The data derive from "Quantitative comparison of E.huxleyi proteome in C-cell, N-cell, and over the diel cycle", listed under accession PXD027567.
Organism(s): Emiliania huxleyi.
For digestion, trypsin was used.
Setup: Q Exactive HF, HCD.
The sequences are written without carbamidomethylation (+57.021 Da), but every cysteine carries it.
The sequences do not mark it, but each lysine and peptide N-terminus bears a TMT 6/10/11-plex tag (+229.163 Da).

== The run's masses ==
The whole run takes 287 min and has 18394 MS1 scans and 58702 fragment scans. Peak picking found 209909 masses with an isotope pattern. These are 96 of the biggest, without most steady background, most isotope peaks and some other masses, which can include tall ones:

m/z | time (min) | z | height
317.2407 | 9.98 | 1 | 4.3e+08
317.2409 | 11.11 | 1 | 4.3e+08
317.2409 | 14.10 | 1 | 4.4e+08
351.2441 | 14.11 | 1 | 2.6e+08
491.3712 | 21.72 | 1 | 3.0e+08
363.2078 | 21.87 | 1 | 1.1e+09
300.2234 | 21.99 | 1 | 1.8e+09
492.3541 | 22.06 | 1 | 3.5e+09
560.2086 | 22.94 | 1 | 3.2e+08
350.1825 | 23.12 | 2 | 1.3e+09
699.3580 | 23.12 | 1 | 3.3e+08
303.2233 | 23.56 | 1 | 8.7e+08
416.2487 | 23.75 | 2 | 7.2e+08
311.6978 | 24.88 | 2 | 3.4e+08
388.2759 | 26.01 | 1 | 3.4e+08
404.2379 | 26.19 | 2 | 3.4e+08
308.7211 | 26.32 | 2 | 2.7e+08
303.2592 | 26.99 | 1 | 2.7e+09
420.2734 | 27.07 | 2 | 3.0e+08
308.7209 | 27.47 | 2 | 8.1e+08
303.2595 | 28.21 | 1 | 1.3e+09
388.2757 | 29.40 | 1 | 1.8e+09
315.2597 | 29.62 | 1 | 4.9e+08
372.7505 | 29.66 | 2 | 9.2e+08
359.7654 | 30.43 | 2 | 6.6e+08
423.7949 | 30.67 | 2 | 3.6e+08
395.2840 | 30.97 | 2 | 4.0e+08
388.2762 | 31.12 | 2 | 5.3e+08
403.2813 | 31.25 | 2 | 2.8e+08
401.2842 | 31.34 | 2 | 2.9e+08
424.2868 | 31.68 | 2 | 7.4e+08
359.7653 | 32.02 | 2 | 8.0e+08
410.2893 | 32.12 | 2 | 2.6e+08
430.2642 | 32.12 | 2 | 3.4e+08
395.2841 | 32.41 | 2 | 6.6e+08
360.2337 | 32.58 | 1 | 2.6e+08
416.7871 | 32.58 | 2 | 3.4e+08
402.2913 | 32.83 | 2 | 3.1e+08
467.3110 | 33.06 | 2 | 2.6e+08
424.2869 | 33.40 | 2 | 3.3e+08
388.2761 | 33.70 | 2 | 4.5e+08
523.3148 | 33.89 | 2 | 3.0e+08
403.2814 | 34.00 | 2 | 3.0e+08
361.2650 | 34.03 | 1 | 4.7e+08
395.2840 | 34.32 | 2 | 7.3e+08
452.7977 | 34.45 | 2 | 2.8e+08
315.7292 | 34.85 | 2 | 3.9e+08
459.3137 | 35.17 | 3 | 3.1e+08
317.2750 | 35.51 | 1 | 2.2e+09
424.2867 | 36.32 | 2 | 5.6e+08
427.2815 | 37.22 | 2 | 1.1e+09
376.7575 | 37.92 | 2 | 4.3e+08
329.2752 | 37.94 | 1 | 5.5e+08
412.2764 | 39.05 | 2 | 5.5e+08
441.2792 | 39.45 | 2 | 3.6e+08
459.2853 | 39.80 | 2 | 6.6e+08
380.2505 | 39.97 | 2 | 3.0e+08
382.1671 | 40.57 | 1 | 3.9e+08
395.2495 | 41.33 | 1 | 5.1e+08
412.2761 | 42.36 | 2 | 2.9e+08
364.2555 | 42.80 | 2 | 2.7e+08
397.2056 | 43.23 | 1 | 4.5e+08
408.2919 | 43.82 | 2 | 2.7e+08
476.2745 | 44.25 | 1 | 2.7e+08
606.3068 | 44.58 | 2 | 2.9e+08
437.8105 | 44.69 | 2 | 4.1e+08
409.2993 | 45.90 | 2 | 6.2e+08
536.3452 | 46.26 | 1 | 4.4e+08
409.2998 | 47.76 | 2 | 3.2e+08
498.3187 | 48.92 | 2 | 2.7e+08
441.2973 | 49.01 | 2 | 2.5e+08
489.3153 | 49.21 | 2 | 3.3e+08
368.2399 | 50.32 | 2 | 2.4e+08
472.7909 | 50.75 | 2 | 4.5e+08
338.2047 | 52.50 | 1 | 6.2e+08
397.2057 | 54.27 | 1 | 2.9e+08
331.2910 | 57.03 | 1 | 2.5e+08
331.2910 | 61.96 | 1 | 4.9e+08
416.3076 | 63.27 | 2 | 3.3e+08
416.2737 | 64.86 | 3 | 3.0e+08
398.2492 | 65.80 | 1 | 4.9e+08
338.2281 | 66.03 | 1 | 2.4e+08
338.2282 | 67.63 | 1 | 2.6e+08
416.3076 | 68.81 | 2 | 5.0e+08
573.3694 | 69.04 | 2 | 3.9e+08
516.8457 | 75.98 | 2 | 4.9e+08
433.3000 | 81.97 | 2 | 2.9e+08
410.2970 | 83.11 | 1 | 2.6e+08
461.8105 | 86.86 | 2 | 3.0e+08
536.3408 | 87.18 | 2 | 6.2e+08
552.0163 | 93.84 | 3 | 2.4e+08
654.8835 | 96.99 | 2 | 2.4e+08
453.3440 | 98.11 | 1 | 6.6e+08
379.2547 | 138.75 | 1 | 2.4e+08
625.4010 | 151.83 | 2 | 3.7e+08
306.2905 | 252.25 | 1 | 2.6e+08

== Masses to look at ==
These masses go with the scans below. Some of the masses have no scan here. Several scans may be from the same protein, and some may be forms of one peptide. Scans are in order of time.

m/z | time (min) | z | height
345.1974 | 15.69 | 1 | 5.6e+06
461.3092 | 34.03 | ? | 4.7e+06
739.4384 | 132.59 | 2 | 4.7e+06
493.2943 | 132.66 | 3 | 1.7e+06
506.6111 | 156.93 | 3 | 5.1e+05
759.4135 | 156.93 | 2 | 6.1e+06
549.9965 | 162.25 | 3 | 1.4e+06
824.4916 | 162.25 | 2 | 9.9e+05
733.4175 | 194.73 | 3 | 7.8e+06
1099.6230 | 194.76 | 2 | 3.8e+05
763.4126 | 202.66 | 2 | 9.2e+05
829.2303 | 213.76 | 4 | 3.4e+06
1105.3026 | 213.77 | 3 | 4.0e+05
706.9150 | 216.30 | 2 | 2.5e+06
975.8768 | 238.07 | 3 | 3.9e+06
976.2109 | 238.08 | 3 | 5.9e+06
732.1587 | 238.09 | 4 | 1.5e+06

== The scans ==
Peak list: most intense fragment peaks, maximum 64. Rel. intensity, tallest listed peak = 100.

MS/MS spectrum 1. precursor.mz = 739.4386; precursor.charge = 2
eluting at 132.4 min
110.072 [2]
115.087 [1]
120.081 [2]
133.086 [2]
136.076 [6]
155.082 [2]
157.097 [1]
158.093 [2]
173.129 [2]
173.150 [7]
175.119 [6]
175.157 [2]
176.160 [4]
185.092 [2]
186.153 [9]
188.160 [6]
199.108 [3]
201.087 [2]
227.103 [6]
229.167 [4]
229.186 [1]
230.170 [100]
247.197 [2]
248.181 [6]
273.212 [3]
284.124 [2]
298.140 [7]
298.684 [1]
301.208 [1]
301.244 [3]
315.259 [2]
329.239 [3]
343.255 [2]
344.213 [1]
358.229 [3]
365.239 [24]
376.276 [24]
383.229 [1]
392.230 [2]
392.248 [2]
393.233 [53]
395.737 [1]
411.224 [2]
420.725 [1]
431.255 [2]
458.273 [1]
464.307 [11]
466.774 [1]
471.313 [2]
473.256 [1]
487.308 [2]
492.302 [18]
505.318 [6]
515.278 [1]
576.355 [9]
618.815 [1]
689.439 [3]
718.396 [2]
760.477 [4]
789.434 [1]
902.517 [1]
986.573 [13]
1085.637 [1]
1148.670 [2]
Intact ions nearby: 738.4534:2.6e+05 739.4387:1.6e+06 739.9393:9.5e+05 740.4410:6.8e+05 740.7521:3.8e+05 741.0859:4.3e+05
Proposed sequence: YVPEALAEK (prob. 99%)
Protein: Uncharacterized protein (EMIHUDRAFT_106019, R1BFX6)
Assignments: y1 376.276, y2 505.318, y3 576.355, y4 689.439, y5 760.477, y7 986.573, y8 1085.637, b1 393.233, b2 492.302, b4 718.396, b5 789.434, b6 902.517, y2-18 487.308, a1 365.239, a2 464.307, internal PE-28 199.108, internal EA 201.087, internal PE 227.103, internal PEA 298.140, internal PEAL 411.224, imm Y 136.076, cleaved tag 230.170

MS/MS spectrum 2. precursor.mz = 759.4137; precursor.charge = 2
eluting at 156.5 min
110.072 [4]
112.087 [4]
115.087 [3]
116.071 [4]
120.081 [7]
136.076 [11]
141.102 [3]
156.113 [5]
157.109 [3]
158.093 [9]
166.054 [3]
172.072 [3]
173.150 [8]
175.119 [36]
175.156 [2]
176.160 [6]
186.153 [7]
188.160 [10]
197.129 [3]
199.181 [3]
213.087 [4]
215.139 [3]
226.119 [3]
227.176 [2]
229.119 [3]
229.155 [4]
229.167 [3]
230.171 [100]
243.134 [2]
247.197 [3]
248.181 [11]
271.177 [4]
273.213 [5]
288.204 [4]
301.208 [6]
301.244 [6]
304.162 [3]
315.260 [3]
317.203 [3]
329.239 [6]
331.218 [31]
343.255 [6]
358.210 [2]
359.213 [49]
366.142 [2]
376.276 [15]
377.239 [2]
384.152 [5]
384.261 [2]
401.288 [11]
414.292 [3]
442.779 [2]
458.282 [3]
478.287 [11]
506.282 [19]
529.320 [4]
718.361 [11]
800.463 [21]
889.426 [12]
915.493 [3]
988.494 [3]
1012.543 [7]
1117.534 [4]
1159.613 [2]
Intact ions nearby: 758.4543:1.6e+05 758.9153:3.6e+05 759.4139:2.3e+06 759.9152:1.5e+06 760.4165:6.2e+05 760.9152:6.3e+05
Proposed sequence: EFPDGNVELLR (prob. 99%)
Protein: Uncharacterized protein (EMIHUDRAFT_106019, R1BFX6)
Assignments: y1 175.119, y2 288.204, y3 401.288, y7 800.463, y8 915.493, y9 1012.543, y10 1159.613, b1 359.213, b2 506.282, b4 718.361, b6 889.426, b7 988.494, b8 1117.534, y1-18 157.109, y1-17 158.093, y2-17 271.177, y3-17 384.261, a1 331.218, a2 478.287, internal GN 172.072, internal LL-28 199.181, internal PD 213.087, internal EL-28 215.139, internal LL 227.176, internal VE 229.119, internal EL 243.134, internal PDGN 384.152, imm R-17 112.087, imm F 120.081, cleaved tag 230.171

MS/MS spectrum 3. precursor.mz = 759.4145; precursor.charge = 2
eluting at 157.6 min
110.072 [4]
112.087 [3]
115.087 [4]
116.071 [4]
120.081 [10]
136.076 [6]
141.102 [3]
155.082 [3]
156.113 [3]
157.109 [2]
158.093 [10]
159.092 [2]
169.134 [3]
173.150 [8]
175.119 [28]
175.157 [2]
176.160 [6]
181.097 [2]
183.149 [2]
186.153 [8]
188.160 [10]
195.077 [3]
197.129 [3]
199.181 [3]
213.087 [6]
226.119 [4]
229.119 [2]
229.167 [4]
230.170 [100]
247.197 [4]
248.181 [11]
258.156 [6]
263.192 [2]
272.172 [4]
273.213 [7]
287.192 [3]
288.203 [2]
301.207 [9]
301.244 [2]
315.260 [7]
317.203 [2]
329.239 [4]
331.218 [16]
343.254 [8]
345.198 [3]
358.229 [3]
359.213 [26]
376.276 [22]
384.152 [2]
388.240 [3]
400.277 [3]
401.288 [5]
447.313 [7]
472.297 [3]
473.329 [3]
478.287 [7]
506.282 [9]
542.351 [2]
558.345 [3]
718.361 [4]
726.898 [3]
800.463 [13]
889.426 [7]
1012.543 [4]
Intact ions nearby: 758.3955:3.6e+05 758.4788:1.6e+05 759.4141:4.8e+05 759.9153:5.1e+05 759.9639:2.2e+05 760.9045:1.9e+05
The same precursor as scan 2. Shared peaks include that scan's b2, b4, b6, y1, y2, y3, y7 and y9.
Proposed sequence: EFPDGNVELLR (prob. 99%)
Protein: Uncharacterized protein (EMIHUDRAFT_106019, R1BFX6)
Assignments: y1 175.119, y2 288.203, y3 401.288, y7 800.463, y9 1012.543, b1 359.213, b2 506.282, b4 718.361, b6 889.426, y1-18 157.109, y1-17 158.093, a1 331.218, a2 478.287, internal PDGN 384.152, imm R-17 112.087, imm F 120.081, cleaved tag 230.170

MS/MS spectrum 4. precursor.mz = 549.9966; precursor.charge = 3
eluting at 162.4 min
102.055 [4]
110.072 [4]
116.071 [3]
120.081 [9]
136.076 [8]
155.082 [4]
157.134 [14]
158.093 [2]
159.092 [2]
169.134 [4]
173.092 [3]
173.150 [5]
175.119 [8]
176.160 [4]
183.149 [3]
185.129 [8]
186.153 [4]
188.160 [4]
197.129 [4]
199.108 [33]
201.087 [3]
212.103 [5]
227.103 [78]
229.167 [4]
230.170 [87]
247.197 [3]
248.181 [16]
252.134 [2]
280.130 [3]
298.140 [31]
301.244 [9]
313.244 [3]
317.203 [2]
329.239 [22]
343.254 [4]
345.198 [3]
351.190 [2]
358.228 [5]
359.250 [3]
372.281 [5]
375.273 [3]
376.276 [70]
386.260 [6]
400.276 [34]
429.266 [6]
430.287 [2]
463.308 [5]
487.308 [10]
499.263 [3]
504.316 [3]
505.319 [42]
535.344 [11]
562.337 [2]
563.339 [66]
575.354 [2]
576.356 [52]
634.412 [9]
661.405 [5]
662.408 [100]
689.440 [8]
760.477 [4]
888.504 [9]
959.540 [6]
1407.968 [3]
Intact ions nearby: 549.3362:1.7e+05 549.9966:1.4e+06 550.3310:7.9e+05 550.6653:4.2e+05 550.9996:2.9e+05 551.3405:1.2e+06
Against scan 1, this peptide measures about 170.11 Da heavier. Recurring here: that scan's y1, y2, y3, y4 and y5. Moved by the same mass: that scan's b1 to 563.339 (b3 here), b2 to 662.408 (b4 here), b4 to 888.504 (b6 here), b5 to 959.540 (b7 here).
Proposed sequence: VAYVPEALAEK (prob. 99%)
Protein: Uncharacterized protein (EMIHUDRAFT_106019, R1BFX6)
Assignments: y1 376.276, y2 505.319, y3 576.356, y4 689.440, y5 760.477, b1 329.239, b2 400.276, b3 563.339, b4 662.408, b6 888.504, b7 959.540, y1-17 359.250, y2-18 487.308, a1 301.244, a2 372.281, a3 535.344, a4 634.412, internal AL-28 157.134, internal VP-28 169.134, internal EA-28 173.092, internal AL 185.129, internal VP 197.129, internal PE-28 199.108, internal EA 201.087, internal PE 227.103, internal PEA-18 280.130, internal PEA 298.140, imm E 102.055, imm Y 136.076, cleaved tag 230.170

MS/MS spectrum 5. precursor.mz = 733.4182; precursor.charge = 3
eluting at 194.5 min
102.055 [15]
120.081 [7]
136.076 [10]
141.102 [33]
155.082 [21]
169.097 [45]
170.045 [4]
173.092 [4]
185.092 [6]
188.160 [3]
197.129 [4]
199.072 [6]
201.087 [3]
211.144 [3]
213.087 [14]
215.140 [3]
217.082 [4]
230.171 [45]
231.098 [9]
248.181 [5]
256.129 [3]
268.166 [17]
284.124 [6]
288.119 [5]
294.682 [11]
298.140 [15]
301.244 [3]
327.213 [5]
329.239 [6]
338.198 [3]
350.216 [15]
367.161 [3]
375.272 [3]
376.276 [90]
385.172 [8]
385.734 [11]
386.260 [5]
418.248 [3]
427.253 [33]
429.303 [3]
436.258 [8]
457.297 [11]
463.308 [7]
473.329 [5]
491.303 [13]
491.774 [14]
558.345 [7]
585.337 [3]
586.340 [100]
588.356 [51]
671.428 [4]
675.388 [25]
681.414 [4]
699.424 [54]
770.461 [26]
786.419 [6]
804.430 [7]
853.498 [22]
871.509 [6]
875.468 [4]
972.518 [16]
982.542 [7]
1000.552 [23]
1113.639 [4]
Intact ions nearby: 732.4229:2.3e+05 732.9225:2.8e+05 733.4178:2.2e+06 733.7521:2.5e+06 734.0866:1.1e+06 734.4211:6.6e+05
Proposed sequence: VGAEIATELLPAESPDK (prob. 99%)
Protein: Uncharacterized protein (EMIHUDRAFT_106019, R1BFX6)
Assignments: y1 376.276, y2 491.303, y3 588.356, y3^2 294.682, y4 675.388, y4^2 338.198, y5 804.430, y6 875.468, y7 972.518, b1 329.239, b2 386.260, b3 457.297, b4 586.340, b5 699.424, b6 770.461, b7 871.509, b8 1000.552, b9 1113.639, y5-18 786.419, b5-18 681.414, b7-18 853.498, b8-18 982.542, a1 301.244, a3 429.303, a4 558.345, a5 671.428, internal PA-28 141.102, internal AT-18 155.082, internal PA 169.097, internal AT 173.092, internal SP 185.092, internal ES-18 199.072, internal AE 201.087, internal LP 211.144, internal PD 213.087, internal ES 217.082, internal TE 231.098, internal AES 288.119, internal PAE 298.140, internal PAES 385.172, imm E 102.055, cleaved tag 230.171

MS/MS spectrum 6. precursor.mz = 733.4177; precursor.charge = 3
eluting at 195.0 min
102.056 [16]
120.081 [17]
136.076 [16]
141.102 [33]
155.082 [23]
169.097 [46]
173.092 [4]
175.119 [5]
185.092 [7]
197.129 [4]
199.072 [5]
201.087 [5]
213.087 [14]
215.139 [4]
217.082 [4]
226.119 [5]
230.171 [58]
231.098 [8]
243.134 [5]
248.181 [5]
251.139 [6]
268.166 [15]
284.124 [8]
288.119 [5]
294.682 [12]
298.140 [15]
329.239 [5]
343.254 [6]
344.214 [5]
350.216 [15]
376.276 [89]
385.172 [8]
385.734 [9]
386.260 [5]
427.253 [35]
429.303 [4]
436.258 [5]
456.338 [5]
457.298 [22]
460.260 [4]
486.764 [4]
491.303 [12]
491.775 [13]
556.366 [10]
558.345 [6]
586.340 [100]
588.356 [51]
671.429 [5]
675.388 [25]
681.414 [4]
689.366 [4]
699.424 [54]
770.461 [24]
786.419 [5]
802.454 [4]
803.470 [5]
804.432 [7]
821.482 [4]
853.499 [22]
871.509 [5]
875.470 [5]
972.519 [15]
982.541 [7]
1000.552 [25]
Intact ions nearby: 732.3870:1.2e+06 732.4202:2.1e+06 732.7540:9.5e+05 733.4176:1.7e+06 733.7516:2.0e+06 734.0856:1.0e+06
Same precursor as scan 5. Recurring here: scan 5's y1, y2, y3, y3^2, y4, y5, y6 and y7.
Proposed sequence: VGAEIATELLPAESPDK (prob. 99%)
Protein: Uncharacterized protein (EMIHUDRAFT_106019, R1BFX6)
Assignments: y1 376.276, y2 491.303, y3 588.356, y3^2 294.682, y4 675.388, y5 804.432, y6 875.470, y7 972.519, y7^2 486.764, b1 329.239, b2 386.260, b3 457.298, b4 586.340, b5 699.424, b6 770.461, b7 871.509, b8 1000.552, y5-18 786.419, b5-18 681.414, b7-18 853.499, b8-18 982.541, a3 429.303, a4 558.345, a5 671.429, internal PA-28 141.102, internal AT-18 155.082, internal PA 169.097, internal AT 173.092, internal SP 185.092, internal ES-18 199.072, internal AE 201.087, internal PD 213.087, internal EI-28 215.139, internal ES 217.082, internal TE 231.098, internal EI 243.134, internal AES 288.119, internal PAE 298.140, internal PAES 385.172, imm E 102.056, cleaved tag 230.171

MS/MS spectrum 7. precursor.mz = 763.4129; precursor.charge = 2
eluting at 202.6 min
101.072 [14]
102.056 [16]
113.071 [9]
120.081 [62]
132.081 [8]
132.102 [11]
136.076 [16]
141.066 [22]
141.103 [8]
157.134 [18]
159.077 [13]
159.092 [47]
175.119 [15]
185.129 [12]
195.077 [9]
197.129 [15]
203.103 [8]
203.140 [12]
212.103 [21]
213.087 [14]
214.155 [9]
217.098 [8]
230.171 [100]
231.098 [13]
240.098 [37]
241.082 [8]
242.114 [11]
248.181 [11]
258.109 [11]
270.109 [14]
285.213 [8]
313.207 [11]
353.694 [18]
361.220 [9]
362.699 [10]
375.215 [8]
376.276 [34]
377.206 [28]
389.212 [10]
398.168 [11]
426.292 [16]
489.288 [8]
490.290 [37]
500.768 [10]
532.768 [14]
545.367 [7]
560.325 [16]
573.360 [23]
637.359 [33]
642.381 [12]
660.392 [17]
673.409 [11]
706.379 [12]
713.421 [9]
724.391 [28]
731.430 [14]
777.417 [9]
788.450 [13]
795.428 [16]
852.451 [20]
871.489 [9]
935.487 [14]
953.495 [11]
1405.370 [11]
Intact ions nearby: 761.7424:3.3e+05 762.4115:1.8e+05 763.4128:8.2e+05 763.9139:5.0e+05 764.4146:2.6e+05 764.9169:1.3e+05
Proposed sequence: M[+15.9949]IFSAGTEQLAL (prob. 99%)
Protein: Uncharacterized protein (EMIHUDRAFT_106019, R1BFX6)
Assignments: y1 132.102, y2 203.140, b1 377.206, b2 490.290, b3 637.359, b4 724.391, b5 795.428, b6 852.451, b7 953.495, y2-18 185.129, b2-64 426.292, b3-64 573.360, b4-64 660.392, b4-18 706.379, b5-64 731.430, b5-18 777.417, b6-64 788.450, b7-18 935.487, imm Q 101.072, imm E 102.056, imm F 120.081, cleaved tag 230.171

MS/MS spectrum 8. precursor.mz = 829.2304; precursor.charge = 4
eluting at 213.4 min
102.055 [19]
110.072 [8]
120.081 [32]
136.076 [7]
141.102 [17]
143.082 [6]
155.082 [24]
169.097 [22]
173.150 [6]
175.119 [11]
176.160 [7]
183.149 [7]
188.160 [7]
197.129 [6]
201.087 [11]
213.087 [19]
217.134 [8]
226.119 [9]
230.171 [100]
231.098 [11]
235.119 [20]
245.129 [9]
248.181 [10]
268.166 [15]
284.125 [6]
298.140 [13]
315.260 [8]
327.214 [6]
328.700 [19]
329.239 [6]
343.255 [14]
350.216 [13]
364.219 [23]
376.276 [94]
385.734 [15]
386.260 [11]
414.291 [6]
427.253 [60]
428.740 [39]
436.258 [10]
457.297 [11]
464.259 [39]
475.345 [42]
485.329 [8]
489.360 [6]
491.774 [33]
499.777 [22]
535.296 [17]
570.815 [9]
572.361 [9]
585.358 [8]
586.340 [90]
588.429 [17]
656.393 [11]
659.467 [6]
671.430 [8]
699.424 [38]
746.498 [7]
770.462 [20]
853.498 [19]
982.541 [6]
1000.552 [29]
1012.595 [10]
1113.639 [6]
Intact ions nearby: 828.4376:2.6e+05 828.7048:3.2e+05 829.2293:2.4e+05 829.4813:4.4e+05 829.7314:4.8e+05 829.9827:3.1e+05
Compared with scan 5, the neutral mass is about 1115.66 Da heavier. Shared peaks include that scan's b2, b3, b4, b5, b6, b8, b9 and y1.
Proposed sequence: VGAEIATELLPAESPDKGM[+15.9949]IASAIVK (prob. 99%)
Protein: Uncharacterized protein (EMIHUDRAFT_106019, R1BFX6)
Assignments: y1 376.276, y2 475.345, y3 588.429, y4 659.467, y5 746.498, b1 329.239, b2 386.260, b3 457.297, b4 586.340, b5 699.424, b6 770.462, b8 1000.552, b9 1113.639, b7-18 853.498, b8-18 982.541, a5 671.430, internal PAE 298.140, imm E 102.055, cleaved tag 230.171

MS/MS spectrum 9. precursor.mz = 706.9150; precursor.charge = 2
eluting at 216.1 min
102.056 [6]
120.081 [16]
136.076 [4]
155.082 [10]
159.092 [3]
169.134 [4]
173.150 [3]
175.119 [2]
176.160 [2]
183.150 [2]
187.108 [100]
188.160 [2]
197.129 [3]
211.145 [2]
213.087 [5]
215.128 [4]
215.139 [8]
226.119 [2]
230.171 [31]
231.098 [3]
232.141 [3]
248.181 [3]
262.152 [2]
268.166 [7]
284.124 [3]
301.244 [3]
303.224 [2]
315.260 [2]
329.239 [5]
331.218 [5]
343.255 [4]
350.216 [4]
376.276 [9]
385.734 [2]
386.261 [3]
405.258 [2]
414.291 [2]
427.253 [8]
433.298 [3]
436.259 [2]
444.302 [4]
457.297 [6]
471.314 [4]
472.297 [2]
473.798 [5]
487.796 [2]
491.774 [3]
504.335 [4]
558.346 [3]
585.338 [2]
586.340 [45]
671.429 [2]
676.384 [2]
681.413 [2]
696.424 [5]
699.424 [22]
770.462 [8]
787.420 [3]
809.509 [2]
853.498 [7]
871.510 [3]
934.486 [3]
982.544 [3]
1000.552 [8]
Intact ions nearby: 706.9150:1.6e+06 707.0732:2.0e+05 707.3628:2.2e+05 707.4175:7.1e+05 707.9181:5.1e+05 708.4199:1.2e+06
Against scan 6, the neutral mass is about 785.42 Da lighter. Recurring here: that scan's b1, b2, b3, b4, b5, b6, b7 and b8. Shifted by that mass: that scan's y7 to 187.108 (y2 here).
Proposed sequence: VGAEIATELLPA (prob. 99%)
Protein: Uncharacterized protein (EMIHUDRAFT_106019, R1BFX6)
Assignments: y2 187.108, b1 329.239, b2 386.261, b3 457.297, b4 586.340, b5 699.424, b6 770.462, b7 871.510, b8 1000.552, b5-18 681.413, b7-18 853.498, b8-18 982.544, a1 301.244, a4 558.346, a5 671.429, internal LP-28 183.150, internal LP 211.145, internal TE-18 213.087, internal TE 231.098, imm E 102.056, cleaved tag 230.171

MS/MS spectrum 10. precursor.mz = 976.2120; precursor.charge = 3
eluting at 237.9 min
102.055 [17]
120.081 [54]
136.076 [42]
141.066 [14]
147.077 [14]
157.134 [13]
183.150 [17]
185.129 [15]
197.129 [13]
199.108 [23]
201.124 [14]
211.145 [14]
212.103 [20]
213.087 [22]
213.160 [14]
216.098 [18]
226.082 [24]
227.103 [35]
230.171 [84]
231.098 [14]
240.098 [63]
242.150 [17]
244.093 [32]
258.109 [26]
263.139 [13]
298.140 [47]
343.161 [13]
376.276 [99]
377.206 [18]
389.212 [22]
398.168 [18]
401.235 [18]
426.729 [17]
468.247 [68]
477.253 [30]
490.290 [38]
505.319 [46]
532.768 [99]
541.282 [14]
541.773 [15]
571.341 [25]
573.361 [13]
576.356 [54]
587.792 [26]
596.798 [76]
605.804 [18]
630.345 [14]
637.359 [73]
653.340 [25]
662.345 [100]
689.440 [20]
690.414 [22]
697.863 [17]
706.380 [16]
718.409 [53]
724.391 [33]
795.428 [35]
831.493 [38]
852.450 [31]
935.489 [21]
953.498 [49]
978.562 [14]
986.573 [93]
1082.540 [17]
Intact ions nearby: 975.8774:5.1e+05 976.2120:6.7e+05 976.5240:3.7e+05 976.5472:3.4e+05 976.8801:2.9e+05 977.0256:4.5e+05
Proposed sequence: M[+15.9949]IFSAGTEQLALVAYVPEALAEK with an M+1 precursor (prob. 99%)
Protein: Uncharacterized protein (EMIHUDRAFT_106019, R1BFX6)
Assignments: y1 376.276, y2 505.319, y3 576.356, y4 689.440, y7 986.573, b1 377.206, b2 490.290, b3 637.359, b4 724.391, b5 795.428, b6 852.450, b7 953.498, b8 1082.540, b3-64 573.361, b4-18 706.380, b7-18 935.489, internal SAG 216.098, internal PEA 298.140, imm E 102.055, imm F 120.081, imm Y 136.076, cleaved tag 230.171

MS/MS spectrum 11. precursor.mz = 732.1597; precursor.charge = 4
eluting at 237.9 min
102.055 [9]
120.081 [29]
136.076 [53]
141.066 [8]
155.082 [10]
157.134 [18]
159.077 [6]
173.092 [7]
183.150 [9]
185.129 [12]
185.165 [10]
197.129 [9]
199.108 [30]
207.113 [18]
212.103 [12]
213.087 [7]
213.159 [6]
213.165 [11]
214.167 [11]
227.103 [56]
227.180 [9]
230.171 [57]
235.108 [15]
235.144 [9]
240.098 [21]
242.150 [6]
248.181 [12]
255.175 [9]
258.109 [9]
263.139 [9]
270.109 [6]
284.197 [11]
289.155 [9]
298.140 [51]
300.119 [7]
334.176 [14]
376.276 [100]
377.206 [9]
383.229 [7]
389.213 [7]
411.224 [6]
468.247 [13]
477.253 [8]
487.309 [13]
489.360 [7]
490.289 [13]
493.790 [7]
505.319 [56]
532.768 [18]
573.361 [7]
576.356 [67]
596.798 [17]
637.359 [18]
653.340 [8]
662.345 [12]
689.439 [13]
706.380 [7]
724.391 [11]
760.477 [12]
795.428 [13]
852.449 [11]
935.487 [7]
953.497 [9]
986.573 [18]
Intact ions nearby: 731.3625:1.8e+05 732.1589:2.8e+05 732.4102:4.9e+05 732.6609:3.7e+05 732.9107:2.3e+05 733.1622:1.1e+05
Relative to scan 7, this peptide measures about 1399.80 Da heavier. Recurring here: scan 7's b1, b2, b3, b4, b5, b6 and b7.
Proposed sequence: M[+15.9949]IFSAGTEQLALVAYVPEALAEK (prob. 99%)
Protein: Uncharacterized protein (EMIHUDRAFT_106019, R1BFX6)
Assignments: y1 376.276, y2 505.319, y3 576.356, y4 689.439, y5 760.477, y7 986.573, y7^2 493.790, b1 377.206, b2 490.289, b3 637.359, b4 724.391, b5 795.428, b6 852.449, b7 953.497, y2-18 487.309, b3-64 573.361, b4-18 706.380, b7-18 935.487, internal SA-18 141.066, internal LA-28 157.134, internal SA 159.077, internal LA 185.129, internal LV-28 185.165, internal VP 197.129, internal PE-28 199.108, internal FS-28 207.113, internal LV 213.159, internal PE 227.103, internal FS 235.108, internal YV-28 235.144, internal EQ-18 240.098, internal QL 242.150, internal EQ 258.109, internal YV 263.139, internal ALV 284.197, internal PEA 298.140, internal VAY 334.176, internal PEAL 411.224, imm E 102.055, imm F 120.081, imm Y 136.076, cleaved tag 230.171

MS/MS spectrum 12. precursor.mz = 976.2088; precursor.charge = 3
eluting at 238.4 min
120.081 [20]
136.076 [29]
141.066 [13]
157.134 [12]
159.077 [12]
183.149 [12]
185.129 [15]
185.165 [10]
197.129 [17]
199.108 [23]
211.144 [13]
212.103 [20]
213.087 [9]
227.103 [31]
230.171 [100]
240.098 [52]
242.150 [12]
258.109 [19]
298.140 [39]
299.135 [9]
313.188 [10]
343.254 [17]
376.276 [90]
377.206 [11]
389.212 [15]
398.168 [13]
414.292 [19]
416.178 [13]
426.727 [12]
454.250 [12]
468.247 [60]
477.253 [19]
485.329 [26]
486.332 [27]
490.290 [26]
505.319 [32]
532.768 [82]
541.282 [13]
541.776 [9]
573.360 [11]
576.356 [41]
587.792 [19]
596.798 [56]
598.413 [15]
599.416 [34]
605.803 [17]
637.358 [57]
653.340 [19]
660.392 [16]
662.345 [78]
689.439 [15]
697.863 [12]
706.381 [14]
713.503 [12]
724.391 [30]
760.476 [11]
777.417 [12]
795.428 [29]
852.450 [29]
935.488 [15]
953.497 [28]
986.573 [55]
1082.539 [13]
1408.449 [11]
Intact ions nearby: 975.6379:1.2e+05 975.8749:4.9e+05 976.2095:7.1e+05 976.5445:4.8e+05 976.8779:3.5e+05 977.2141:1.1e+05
Proposed sequence: M[+15.9949]IFSAGTEQLALVAYVPEALAEK with an M+1 precursor (prob. 99%)
Protein: Uncharacterized protein (EMIHUDRAFT_106019, R1BFX6)
Assignments: y1 376.276, y2 505.319, y3 576.356, y4 689.439, y5 760.476, y7 986.573, b1 377.206, b2 490.290, b3 637.358, b4 724.391, b5 795.428, b6 852.450, b7 953.497, b8 1082.539, b3-64 573.360, b4-64 660.392, b4-18 706.381, b5-18 777.417, b7-18 935.488, internal PEA 298.140, internal QLA 313.188, internal GTEQ 416.178, imm F 120.081, imm Y 136.076, cleaved tag 230.171

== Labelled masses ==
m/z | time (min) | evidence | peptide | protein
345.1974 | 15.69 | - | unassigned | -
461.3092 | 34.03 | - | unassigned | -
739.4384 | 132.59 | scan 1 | YVPEALAEK | Uncharacterized protein (R1BFX6)
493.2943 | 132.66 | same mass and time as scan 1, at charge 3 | YVPEALAEK | Uncharacterized protein (R1BFX6)
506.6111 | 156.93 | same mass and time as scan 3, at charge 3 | EFPDGNVELLR | Uncharacterized protein (R1BFX6)
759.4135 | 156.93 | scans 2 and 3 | EFPDGNVELLR | Uncharacterized protein (R1BFX6)
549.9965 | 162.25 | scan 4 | VAYVPEALAEK | Uncharacterized protein (R1BFX6)
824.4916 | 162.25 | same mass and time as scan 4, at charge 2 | VAYVPEALAEK | Uncharacterized protein (R1BFX6)
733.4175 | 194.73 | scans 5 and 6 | VGAEIATELLPAESPDK | Uncharacterized protein (R1BFX6)
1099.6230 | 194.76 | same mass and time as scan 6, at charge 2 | VGAEIATELLPAESPDK | Uncharacterized protein (R1BFX6)
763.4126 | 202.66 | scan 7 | M[+15.9949]IFSAGTEQLAL | Uncharacterized protein (R1BFX6)
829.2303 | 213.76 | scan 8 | VGAEIATELLPAESPDKGM[+15.9949]IASAIVK | Uncharacterized protein (R1BFX6)
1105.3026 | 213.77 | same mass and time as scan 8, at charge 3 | VGAEIATELLPAESPDKGM[+15.9949]IASAIVK | Uncharacterized protein (R1BFX6)
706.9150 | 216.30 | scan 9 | VGAEIATELLPA | Uncharacterized protein (R1BFX6)
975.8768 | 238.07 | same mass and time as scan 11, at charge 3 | M[+15.9949]IFSAGTEQLALVAYVPEALAEK | Uncharacterized protein (R1BFX6)
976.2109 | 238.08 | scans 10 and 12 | M[+15.9949]IFSAGTEQLALVAYVPEALAEK with an M+1 precursor | Uncharacterized protein (R1BFX6)
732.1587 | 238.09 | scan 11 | M[+15.9949]IFSAGTEQLALVAYVPEALAEK | Uncharacterized protein (R1BFX6)

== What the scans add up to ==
- Scans 1, 2, 3, 4, 5, 6, 7, 8, 9, 10, 11 and 12: 8 peptides of Uncharacterized protein (EMIHUDRAFT_106019, R1BFX6). These scans cover residues 23-33, 60-82 and 96-121 of its 174 residues.